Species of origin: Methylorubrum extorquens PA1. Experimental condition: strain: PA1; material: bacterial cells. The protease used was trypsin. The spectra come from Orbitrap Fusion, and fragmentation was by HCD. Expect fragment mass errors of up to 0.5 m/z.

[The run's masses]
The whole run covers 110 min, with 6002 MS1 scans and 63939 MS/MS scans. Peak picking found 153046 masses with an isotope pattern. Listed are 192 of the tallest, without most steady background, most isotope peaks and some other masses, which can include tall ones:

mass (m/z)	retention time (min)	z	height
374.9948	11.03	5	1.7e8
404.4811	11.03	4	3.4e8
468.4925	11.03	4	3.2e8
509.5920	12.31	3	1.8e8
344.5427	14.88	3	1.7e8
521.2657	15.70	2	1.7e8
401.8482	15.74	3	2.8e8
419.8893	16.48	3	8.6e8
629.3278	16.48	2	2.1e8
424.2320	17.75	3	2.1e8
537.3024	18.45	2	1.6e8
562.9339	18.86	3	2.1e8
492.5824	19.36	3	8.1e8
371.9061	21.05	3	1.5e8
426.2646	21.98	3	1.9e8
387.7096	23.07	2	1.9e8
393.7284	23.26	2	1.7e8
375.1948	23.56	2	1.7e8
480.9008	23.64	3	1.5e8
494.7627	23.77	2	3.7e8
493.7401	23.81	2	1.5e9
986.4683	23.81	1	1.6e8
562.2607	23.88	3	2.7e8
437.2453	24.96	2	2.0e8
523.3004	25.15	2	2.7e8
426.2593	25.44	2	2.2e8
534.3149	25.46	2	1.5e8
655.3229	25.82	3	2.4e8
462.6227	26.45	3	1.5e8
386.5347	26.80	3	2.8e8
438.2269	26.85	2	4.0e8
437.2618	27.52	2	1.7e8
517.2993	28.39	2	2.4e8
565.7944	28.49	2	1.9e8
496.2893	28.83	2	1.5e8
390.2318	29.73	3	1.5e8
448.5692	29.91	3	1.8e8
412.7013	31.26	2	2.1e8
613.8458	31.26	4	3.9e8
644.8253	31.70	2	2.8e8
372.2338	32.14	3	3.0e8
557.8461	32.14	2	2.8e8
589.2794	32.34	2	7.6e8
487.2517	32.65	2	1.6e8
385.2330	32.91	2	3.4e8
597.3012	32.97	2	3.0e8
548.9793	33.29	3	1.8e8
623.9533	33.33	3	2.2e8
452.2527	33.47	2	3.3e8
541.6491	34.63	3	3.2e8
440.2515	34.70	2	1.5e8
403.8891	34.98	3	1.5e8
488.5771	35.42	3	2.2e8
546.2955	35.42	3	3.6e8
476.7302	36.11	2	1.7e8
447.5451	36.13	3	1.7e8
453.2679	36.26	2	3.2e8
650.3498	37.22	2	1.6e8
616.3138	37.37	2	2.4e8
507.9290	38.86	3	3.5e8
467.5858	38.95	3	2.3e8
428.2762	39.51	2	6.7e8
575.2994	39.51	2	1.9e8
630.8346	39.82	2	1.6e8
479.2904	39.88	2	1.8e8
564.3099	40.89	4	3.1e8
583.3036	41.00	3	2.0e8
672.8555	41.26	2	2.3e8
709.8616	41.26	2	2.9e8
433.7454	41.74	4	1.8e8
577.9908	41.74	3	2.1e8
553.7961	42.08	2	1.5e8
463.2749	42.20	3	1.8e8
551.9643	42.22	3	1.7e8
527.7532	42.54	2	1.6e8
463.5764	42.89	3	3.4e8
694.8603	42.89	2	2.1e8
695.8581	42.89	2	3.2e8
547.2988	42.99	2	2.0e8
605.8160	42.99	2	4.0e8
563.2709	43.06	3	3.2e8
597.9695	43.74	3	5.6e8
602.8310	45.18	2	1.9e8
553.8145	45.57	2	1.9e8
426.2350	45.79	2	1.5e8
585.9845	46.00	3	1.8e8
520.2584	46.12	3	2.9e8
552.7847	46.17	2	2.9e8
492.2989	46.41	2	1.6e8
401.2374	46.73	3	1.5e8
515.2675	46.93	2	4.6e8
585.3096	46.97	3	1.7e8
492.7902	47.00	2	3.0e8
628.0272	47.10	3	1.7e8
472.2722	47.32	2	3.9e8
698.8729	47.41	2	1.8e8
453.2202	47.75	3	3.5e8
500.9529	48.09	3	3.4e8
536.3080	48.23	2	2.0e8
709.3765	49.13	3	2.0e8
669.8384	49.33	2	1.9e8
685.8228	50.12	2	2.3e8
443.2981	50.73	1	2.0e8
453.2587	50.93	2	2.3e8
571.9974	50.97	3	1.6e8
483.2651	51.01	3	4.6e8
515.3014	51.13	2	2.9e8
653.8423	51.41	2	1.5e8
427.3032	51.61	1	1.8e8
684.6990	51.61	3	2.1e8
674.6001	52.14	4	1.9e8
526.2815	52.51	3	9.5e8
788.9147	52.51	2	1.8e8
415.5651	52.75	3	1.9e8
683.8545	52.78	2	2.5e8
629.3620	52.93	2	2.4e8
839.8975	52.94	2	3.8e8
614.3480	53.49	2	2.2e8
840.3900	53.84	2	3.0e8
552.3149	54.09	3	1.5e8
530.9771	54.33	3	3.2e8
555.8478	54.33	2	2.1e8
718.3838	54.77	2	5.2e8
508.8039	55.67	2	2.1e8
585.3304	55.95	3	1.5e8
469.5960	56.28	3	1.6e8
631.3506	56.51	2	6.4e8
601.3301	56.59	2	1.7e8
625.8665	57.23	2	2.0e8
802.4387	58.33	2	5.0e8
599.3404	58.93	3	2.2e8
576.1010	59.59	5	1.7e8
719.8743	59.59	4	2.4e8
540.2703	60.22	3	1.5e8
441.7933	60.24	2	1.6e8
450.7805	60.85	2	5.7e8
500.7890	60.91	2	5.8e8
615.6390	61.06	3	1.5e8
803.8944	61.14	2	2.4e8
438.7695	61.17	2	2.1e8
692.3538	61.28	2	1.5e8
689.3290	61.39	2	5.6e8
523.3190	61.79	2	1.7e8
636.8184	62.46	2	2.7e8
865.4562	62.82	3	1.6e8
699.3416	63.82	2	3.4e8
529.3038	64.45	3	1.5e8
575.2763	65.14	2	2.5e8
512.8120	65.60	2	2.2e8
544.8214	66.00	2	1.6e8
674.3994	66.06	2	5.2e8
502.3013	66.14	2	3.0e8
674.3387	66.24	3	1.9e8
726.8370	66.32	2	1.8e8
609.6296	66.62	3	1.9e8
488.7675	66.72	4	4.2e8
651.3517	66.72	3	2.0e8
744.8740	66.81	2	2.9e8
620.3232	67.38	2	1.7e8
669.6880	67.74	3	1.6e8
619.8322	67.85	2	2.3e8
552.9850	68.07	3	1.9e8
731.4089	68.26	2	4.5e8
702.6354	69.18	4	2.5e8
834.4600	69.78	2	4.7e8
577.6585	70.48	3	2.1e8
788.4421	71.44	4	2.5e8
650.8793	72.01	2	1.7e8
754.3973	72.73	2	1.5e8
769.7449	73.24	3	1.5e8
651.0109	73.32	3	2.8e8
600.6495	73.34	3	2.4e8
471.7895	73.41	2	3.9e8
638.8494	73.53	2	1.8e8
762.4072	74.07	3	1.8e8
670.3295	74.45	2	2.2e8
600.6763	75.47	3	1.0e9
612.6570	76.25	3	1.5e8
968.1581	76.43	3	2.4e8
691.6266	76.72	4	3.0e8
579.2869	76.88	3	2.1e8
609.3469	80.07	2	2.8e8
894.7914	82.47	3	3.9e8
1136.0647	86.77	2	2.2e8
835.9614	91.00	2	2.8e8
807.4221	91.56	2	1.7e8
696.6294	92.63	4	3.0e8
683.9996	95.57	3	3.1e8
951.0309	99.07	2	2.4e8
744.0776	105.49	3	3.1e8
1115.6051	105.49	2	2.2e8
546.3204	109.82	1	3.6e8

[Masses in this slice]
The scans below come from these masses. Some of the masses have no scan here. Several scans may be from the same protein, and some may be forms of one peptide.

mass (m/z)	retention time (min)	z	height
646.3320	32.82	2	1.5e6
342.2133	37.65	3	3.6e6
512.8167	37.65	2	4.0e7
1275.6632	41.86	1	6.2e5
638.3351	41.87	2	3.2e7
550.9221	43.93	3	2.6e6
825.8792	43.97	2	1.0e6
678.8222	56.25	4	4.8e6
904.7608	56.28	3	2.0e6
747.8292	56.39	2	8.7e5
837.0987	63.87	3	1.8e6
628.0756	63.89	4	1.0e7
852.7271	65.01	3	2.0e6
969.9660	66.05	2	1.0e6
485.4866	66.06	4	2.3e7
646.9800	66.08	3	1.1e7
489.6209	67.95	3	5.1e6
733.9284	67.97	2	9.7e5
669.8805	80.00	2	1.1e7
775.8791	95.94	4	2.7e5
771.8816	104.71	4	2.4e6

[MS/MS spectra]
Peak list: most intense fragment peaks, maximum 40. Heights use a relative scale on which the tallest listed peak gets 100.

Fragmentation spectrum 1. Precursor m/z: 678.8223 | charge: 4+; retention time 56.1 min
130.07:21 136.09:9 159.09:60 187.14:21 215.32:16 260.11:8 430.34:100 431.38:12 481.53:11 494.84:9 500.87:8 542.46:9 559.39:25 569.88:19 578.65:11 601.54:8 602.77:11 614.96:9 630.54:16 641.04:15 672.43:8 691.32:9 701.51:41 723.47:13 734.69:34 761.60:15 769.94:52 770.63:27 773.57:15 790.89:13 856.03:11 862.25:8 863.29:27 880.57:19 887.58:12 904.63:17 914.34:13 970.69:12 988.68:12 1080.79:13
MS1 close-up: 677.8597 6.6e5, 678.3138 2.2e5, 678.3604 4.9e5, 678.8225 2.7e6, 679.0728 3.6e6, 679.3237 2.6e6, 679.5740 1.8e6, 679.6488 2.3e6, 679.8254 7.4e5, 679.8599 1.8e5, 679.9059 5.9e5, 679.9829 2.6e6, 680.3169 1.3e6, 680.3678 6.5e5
Assignment: RAGSEEAWTWASDGKGSYTLEPASR
Confidence: 0.99
Annotation: Y immonium (136.09), W immonium (159.09), y4 (430.34), y4 isotope (431.38), b9++ (494.84), y5-NH3 (542.46), y5 (559.39), b6 (630.54), y6 (672.43), y13++ (691.32), b7 (701.51), y14++ (734.69), y15++ (769.94), y7 (773.57), y16++ (863.29), b8 (887.58), y17-H2O++ (904.63), b18++ or b9-H2O (970.69), b9 (988.68), y10 (1080.79)

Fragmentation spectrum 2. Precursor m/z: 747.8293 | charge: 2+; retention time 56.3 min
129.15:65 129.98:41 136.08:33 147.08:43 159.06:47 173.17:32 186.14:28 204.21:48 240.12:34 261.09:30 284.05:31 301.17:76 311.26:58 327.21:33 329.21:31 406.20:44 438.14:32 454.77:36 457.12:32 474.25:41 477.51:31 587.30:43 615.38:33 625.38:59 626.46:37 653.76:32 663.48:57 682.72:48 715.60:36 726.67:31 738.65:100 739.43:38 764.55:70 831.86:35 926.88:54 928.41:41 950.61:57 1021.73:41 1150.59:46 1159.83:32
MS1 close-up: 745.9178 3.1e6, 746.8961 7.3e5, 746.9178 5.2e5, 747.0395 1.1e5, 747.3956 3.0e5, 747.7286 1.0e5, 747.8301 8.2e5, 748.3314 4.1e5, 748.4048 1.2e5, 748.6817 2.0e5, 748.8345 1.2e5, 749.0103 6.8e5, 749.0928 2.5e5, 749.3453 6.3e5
Assignment: AGSEEAWTWASDGK
Confidence: 0.99
Annotation: b2 (129.15), y1 (147.08), W immonium (159.06), y2-H2O (186.14), y2 (204.21), b4-H2O (327.21), y4 (406.20), b5 (474.25), y5 (477.51), y6 (663.48), p-H2O++ (738.65), y7 (764.55), y8 (950.61), y9 (1021.73), y10 (1150.59)

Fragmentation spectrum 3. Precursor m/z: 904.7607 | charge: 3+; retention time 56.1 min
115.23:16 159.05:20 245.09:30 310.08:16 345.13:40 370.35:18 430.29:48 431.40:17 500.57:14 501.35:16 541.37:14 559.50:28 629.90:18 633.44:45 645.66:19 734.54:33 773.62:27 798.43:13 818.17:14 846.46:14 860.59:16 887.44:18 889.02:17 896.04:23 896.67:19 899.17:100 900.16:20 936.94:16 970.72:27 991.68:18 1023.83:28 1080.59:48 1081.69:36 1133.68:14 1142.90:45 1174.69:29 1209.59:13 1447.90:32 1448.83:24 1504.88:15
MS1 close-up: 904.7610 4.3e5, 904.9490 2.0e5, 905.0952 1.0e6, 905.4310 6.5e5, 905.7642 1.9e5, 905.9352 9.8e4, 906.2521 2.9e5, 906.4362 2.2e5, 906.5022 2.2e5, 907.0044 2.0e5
Same neutral mass as scan 1, in a different charge state and at about the same time. Recurring here: scan 1's b8, y4, y5, y7, y10 and y14++.
Assignment: RAGSEEAWTWASDGKGSYTLEPASR
Confidence: 0.99
Annotation: W immonium (159.05), y4 (430.29), y4 isotope (431.40), b5 (501.35), y5 (559.50), y12++ (633.44), y14++ (734.54), y7 (773.62), b23+++ (818.17), b8 (887.44), b17++ (889.02), p-H2O+++ (899.17), b18++ (970.72), y9 (1023.83), y10 (1080.59), y10 isotope (1081.69), b10 (1174.69), b13 (1447.90), b13 isotope (1448.83), b14 (1504.88)

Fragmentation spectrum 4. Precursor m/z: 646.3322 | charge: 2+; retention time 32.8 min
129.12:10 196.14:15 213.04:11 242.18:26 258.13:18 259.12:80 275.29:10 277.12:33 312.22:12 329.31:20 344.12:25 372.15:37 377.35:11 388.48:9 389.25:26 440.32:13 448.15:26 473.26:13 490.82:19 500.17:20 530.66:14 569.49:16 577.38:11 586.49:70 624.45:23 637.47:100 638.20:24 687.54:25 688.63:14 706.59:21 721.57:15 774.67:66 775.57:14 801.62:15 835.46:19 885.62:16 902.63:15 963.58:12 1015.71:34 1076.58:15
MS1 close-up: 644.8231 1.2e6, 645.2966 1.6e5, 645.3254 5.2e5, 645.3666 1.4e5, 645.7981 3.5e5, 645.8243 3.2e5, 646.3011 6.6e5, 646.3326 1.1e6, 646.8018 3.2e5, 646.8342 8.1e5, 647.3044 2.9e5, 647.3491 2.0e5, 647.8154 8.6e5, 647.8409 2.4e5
Assignment: EM(ox)LQSTPTLQK
Confidence: 0.99
Annotation: b2-H2O (259.12), y2 (275.29), b2 (277.12), b3-H2O (372.15), y3 (388.48), y5-NH3 (569.49), a5 (577.38), y5 (586.49), p-H2O++ (637.47), y6 (687.54), y6 isotope (688.63), b6 (706.59), y7 (774.67), y7 isotope (775.57), y8-NH3 (885.62), y8 (902.63), y9 (1015.71)

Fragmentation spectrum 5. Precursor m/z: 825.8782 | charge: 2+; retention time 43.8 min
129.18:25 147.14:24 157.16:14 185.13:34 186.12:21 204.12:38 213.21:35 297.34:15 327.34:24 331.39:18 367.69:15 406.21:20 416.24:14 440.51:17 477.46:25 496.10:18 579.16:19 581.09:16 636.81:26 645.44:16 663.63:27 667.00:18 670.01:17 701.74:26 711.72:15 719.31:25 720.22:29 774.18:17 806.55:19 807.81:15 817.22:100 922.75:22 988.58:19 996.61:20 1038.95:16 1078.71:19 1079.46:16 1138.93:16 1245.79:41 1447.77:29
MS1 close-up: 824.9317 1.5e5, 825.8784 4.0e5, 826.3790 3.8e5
Compared with scan 2, the neutral mass is about 156.10 Da heavier. Shared peaks include that scan's y1, y2, y4, y5 and y6.
Assignment: RAGSEEAWTWASDGK
Confidence: 0.99
Annotation: a1 or y1-H2O (129.18), y1 (147.14), y2 (204.12), y4 (406.21), y5 (477.46), y6-H2O (645.44), y6 (663.63), b12++ (667.00), p-H2O++ (817.22), b9 (988.58), b11 (1245.79), b13 (1447.77)

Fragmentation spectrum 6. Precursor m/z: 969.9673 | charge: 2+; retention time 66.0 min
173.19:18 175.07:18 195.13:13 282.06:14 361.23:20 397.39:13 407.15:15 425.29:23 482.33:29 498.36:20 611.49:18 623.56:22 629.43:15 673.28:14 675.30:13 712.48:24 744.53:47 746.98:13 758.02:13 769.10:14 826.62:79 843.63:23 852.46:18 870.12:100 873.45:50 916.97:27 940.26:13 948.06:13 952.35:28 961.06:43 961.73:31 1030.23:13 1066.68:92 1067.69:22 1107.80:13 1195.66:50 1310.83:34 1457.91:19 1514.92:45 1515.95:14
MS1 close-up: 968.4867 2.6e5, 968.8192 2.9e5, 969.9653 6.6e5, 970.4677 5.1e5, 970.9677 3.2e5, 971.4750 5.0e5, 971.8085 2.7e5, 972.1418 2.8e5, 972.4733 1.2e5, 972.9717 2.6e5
Assignment: TVSHGFDEPWATLHWR
Confidence: 0.99
Annotation: a2 (173.19), y1 (175.07), y2 (361.23), a4 (397.39), b4-H2O (407.15), b4 (425.29), b5 (482.33), y3 (498.36), y4 or b6-H2O (611.49), b6 (629.43), y5 (712.48), b7 (744.53), y12++ (758.02), y13++ (826.62), y14++ (870.12), b8 (873.45), p-H2O++ (961.06), y8 (1066.68), y8 isotope (1067.69), y9 (1195.66), y10 (1310.83), y11 (1457.91), y12 (1514.92), y12 isotope (1515.95)

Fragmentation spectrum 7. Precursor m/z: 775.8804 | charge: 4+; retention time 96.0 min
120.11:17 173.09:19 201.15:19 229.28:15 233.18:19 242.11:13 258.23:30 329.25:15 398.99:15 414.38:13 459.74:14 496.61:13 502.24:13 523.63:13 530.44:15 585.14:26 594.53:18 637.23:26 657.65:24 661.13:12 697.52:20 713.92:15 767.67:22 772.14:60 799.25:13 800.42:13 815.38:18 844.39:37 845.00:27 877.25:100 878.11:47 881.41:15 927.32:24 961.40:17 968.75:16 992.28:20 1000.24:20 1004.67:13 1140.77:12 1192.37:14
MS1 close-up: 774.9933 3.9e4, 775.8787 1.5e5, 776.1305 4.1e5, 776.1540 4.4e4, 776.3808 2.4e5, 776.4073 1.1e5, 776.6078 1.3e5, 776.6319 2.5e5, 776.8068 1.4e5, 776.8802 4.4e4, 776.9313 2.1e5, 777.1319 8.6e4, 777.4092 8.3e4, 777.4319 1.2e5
Assignment: AEGALEFTGLLFVPSMKPFM(ox)PMEDDRR
Confidence: 0.45
Also possible: AEGALEFTGLLFVPSM(ox)KPFMPMEDDRR [0.40]
The fragments leave the site open.
Annotation (first sequence): F immonium (120.11), a2 (173.09), b2 (201.15), b3 (258.23), b4 (329.25), a5 (414.38), y7++ (459.74), y14+++ (585.14), y21+++ (844.39), y14++ (877.25), y16++ (1000.24), b21++ (1140.77), y20++ (1192.37)

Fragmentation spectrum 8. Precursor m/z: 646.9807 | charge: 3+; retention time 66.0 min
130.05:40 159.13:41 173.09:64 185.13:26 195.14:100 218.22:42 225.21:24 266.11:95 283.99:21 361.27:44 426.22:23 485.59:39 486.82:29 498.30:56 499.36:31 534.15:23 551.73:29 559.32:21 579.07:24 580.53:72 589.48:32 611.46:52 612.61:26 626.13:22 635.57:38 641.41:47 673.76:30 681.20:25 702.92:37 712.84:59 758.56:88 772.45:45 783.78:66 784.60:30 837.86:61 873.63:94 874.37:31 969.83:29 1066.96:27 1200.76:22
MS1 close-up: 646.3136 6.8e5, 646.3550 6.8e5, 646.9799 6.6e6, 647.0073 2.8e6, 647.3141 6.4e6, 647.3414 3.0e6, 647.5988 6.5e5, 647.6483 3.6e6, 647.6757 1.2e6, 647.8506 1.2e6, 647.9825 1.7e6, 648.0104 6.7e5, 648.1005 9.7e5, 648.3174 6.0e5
Same neutral mass as scan 6, at another charge and at about the same time. Shared peaks include that scan's b8, y2, y3 and y8.
Assignment: TVSHGFDEPWATLHWR
Confidence: 0.90
Annotation: W immonium (159.13), a2 (173.09), y2 (361.27), y7++ or b9++ (485.59), y3 (498.30), y8++ (534.15), y13+++ (551.73), b10++ (579.07), y14+++ (580.53), y4 (611.46), y4 isotope (612.61), p-H2O+++ (641.41), y5 or b13-H2O++ (712.84), y6 (783.78), y6 isotope (784.60), b8 (873.63), y7 (969.83), y8 (1066.96)

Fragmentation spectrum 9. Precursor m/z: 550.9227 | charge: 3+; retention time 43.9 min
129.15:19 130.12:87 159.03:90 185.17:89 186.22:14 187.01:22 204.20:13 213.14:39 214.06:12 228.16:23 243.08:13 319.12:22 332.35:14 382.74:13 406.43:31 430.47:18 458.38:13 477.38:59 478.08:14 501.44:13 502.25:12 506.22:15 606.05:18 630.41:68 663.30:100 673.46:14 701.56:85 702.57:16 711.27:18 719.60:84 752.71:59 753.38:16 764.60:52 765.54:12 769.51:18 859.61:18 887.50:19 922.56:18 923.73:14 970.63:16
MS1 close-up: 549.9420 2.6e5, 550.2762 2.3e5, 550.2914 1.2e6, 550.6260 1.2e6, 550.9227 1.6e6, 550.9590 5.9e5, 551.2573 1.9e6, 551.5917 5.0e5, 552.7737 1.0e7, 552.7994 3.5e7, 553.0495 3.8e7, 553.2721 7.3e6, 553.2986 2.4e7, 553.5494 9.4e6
The same neutral mass as scan 5, in a different charge state and at about the same time. The peaks in common include scan 5's y2, y4, y5 and y6.
Assignment: RAGSEEAWTWASDGK
Confidence: 0.99
Annotation: a1 or y1-H2O (129.15), W immonium (159.03), b4++ (187.01), y2 (204.20), b2 (228.16), y3 (319.12), y6++ (332.35), y7++ (382.74), y4 (406.43), y5 (477.38), b5 (501.44), b6 (630.41), y6 (663.30), b7 (701.56), b7 isotope (702.57), b14++ (752.71), y7 (764.60), y7 isotope (765.54), b8 (887.50), b9-H2O (970.63)

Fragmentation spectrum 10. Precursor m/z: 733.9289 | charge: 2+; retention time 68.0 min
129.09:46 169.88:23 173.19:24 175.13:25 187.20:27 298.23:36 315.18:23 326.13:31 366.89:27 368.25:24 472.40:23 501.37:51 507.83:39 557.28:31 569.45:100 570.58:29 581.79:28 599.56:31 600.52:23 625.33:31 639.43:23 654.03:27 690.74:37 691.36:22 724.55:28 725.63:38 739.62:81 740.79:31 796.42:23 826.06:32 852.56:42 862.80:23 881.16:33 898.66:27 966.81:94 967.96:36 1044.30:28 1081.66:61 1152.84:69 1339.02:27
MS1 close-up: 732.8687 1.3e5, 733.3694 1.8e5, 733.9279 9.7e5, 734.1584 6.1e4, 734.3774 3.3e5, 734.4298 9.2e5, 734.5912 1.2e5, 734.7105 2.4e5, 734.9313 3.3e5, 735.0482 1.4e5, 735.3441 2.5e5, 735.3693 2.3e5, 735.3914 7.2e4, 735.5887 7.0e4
Assignment: KWADNIAVPIAIR
Confidence: 0.99
Annotation: y1 (175.13), b2-NH3 (298.23), b2 (315.18), b3-H2O (368.25), y4 (472.40), b4 (501.37), y5 (569.45), y5 isotope (570.58), y7 (739.62), y7 isotope (740.79), y8 (852.56), b8 (898.66), y9 (966.81), y9 isotope (967.96), y10 (1081.66), y11 (1152.84), y12 (1339.02)

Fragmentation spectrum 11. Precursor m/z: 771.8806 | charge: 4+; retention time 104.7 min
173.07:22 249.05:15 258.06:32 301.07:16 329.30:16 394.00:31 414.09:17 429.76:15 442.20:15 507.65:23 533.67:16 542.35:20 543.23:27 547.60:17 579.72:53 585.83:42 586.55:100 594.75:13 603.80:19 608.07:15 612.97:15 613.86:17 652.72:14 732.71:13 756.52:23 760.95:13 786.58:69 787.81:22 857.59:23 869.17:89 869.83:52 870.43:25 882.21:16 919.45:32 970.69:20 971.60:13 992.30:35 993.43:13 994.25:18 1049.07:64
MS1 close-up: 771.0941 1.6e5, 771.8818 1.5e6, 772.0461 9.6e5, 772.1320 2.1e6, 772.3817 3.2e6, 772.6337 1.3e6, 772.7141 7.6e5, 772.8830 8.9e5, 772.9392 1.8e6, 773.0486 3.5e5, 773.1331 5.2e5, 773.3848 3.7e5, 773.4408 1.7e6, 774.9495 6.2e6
Assignment: AEGALEFTGLLFVPSMKPFMPMEDDRR
Confidence: 0.90
Annotation: a2 (173.07), b3 (258.06), a4 (301.07), b4 (329.30), b5 (442.20), y4-H2O or a6 (543.23), y13+++ (547.60), y14+++ (579.72), y15+++ (612.97), y14++ (869.17), y23+++ (919.45), y16++ (992.30)

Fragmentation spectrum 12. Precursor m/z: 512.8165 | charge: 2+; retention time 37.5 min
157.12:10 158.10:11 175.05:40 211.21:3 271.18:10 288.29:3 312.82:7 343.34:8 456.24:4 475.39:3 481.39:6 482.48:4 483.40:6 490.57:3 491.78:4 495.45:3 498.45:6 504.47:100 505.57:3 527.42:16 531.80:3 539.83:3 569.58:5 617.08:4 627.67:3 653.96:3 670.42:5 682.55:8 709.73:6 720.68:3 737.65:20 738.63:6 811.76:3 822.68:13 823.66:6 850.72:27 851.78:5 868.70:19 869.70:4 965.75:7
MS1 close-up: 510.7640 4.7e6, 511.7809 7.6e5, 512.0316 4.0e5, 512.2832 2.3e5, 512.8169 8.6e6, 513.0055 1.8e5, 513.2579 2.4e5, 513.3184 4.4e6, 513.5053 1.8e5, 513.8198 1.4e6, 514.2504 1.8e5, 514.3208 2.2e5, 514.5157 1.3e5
Assignment: RGEIAPLLR
Confidence: 0.99
Annotation: y1-H2O (157.12), y1-NH3 (158.10), y1 (175.05), y2-NH3 (271.18), y2 (288.29), b3 (343.34), b4 (456.24), y4-NH3 (481.39), y4 (498.45), b5 (527.42), y5 (569.58), y6 (682.55), b7-NH3 (720.68), b7 (737.65), b7 isotope (738.63), y7 (811.76), a8 (822.68), b8 (850.72), y8 (868.70), y8 isotope (869.70)

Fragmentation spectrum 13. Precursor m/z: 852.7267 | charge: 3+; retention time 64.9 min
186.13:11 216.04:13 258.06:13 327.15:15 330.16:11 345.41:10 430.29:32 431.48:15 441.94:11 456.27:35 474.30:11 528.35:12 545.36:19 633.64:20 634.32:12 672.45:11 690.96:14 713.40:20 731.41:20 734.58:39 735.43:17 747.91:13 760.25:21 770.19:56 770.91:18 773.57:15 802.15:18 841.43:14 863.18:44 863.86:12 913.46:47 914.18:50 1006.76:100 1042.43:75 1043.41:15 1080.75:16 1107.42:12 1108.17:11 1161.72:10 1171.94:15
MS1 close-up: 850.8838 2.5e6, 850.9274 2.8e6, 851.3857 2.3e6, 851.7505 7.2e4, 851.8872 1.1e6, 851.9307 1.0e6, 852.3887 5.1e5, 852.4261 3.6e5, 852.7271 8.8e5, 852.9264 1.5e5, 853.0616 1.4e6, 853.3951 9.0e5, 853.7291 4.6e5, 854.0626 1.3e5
Compared with scan 1, this peptide measures about 156.10 Da lighter. Recurring here: scan 1's y4, y6, y7, y10, y13++, y14++, y15++ and y16++. Shifted by that mass: scan 1's b6 to 474.30 (b5 here), b7 to 545.36 (b6 here), b8 to 731.41 (b7 here).
Assignment: AGSEEAWTWASDGKGSYTLEPASR
Confidence: 0.99
Annotation: y4++ or b3 (216.04), b4 (345.41), y4 (430.29), b5-H2O (456.27), b5 (474.30), b6 (545.36), y12++ (633.64), y6 (672.45), y13++ (690.96), b7-H2O (713.40), b7 (731.41), y14++ (734.58), y15++ (770.19), y7 (773.57), b16-H2O++ (802.15), y16++ (863.18), y17++ (913.46), y18++ (1006.76), y19++ (1042.43), y10 (1080.75)

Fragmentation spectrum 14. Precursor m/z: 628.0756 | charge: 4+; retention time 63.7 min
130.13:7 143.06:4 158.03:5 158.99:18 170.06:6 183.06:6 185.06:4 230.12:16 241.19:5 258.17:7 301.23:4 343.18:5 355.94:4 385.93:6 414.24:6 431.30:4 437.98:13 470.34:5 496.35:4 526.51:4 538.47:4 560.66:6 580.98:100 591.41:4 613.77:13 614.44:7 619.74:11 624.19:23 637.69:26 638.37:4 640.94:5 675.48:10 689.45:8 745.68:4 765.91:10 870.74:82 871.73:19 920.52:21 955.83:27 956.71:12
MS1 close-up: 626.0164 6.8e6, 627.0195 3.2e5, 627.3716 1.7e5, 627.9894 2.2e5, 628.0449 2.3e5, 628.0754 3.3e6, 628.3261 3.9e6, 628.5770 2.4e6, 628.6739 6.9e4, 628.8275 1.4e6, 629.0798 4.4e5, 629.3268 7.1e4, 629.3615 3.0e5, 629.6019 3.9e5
Assignment: WADNIAVPIAIRDAEGKEEAANR
Confidence: 0.90
Annotation: a2 (230.12), b2 (258.17), y3-NH3 (343.18), y4-NH3 (414.24), y4 (431.30), y8++ (437.98), b4-NH3 (470.34), y16+++ (580.98), y17+++ (613.77), y18+++ (637.69), y19+++ (675.48), y6 (689.45), y16++ (870.74), y18++ (955.83)

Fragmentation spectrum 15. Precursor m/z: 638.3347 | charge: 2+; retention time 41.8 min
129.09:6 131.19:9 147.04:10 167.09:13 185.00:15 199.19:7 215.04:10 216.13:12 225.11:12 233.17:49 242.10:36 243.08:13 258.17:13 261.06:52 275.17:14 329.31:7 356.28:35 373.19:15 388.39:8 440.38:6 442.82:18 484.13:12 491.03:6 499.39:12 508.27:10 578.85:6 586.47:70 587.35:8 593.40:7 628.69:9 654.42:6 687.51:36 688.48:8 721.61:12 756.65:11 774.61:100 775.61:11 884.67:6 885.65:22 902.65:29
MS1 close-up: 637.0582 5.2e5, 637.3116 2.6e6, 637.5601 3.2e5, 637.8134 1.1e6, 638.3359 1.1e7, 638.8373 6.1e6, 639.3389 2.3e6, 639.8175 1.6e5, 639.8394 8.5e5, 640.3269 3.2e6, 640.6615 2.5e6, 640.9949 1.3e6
Relative to scan 4, the neutral mass is about 15.99 Da lighter. The peaks in common include that scan's y2, y3, y5, y6, y7 and y8. Moved by the same mass: scan 4's b2 to 261.06.
Assignment: EMLQSTPTLQK
Confidence: 0.99
Annotation: y1-H2O (129.09), y1 (147.04), a2 (233.17), y2-NH3 (258.17), b2 (261.06), y2 (275.17), b3-H2O (356.28), y3 (388.39), b4-H2O (484.13), y9++ (508.27), y5 (586.47), y5 isotope (587.35), y6 (687.51), y6 isotope (688.48), y7 (774.61), y7 isotope (775.61), y8-H2O (884.67), y8-NH3 (885.65), y8 (902.65)

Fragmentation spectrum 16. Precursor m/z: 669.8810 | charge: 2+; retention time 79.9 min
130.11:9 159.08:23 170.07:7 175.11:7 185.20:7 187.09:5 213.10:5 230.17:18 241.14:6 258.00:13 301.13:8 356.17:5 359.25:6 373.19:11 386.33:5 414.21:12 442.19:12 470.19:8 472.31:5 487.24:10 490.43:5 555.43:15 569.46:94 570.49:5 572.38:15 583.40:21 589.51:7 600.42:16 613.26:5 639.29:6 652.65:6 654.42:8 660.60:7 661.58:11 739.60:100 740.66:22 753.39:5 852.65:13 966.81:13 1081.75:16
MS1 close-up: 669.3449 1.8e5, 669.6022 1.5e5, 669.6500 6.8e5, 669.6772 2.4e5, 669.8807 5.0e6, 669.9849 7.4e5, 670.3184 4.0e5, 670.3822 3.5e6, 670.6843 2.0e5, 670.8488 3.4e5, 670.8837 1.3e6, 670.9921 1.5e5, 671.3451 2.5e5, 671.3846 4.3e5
Relative to scan 10, this peptide measures about 128.10 Da lighter. Recurring here: that scan's y1, y4, y5, y7, y8, y9 and y10. Moved by the same mass: scan 10's b4 to 373.19 (b3 here).
Assignment: WADNIAVPIAIR
Confidence: 0.99
Annotation: y1 (175.11), a2 (230.17), b2-NH3 (241.14), b3-NH3 (356.17), y3 (359.25), b3 (373.19), b4-NH3 (470.19), y4 (472.31), b4 (487.24), y5 (569.46), y5 isotope (570.49), a5 (572.38), b5-NH3 (583.40), b5 (600.42), b6-NH3 (654.42), y7 (739.60), y7 isotope (740.66), b7-NH3 (753.39), y8 (852.65), y9 (966.81), y10 (1081.75)

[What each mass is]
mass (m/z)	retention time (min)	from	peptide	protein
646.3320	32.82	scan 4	EM(ox)LQSTPTLQK	htpG
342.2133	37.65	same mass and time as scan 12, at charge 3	RGEIAPLLR	htpG
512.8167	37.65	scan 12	RGEIAPLLR	htpG
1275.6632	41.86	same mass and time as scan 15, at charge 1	EMLQSTPTLQK	htpG
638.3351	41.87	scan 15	EMLQSTPTLQK	htpG
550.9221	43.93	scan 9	RAGSEEAWTWASDGK	htpG
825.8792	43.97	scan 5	RAGSEEAWTWASDGK	htpG
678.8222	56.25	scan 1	RAGSEEAWTWASDGKGSYTLEPASR	htpG
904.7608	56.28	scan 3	RAGSEEAWTWASDGKGSYTLEPASR	htpG
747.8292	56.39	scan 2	AGSEEAWTWASDGK	htpG
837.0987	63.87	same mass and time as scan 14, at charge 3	WADNIAVPIAIRDAEGKEEAANR	htpG
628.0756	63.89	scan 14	WADNIAVPIAIRDAEGKEEAANR	htpG
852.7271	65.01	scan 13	AGSEEAWTWASDGKGSYTLEPASR	htpG
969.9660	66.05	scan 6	TVSHGFDEPWATLHWR	htpG
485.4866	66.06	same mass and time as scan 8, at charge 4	TVSHGFDEPWATLHWR	htpG
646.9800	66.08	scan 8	TVSHGFDEPWATLHWR	htpG
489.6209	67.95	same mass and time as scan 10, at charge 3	KWADNIAVPIAIR	htpG
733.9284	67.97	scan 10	KWADNIAVPIAIR	htpG
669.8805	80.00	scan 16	WADNIAVPIAIR	htpG
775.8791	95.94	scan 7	AEGALEFTGLLFVPSMKPFM(ox)PMEDDRR (site uncertain)	htpG
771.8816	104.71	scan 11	AEGALEFTGLLFVPSMKPFMPMEDDRR	htpG

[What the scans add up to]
- Scans 1, 2, 3, 4, 5, 6, 7, 8, 9, 10, 11, 12, 13, 14, 15 and 16: 11 peptides of Chaperone protein HtpG (htpG, A9W1H7, Methylorubrum extorquens). These scans cover residues 148-172, 202-225, 248-290, 332-342 and 390-398 of its 626 residues.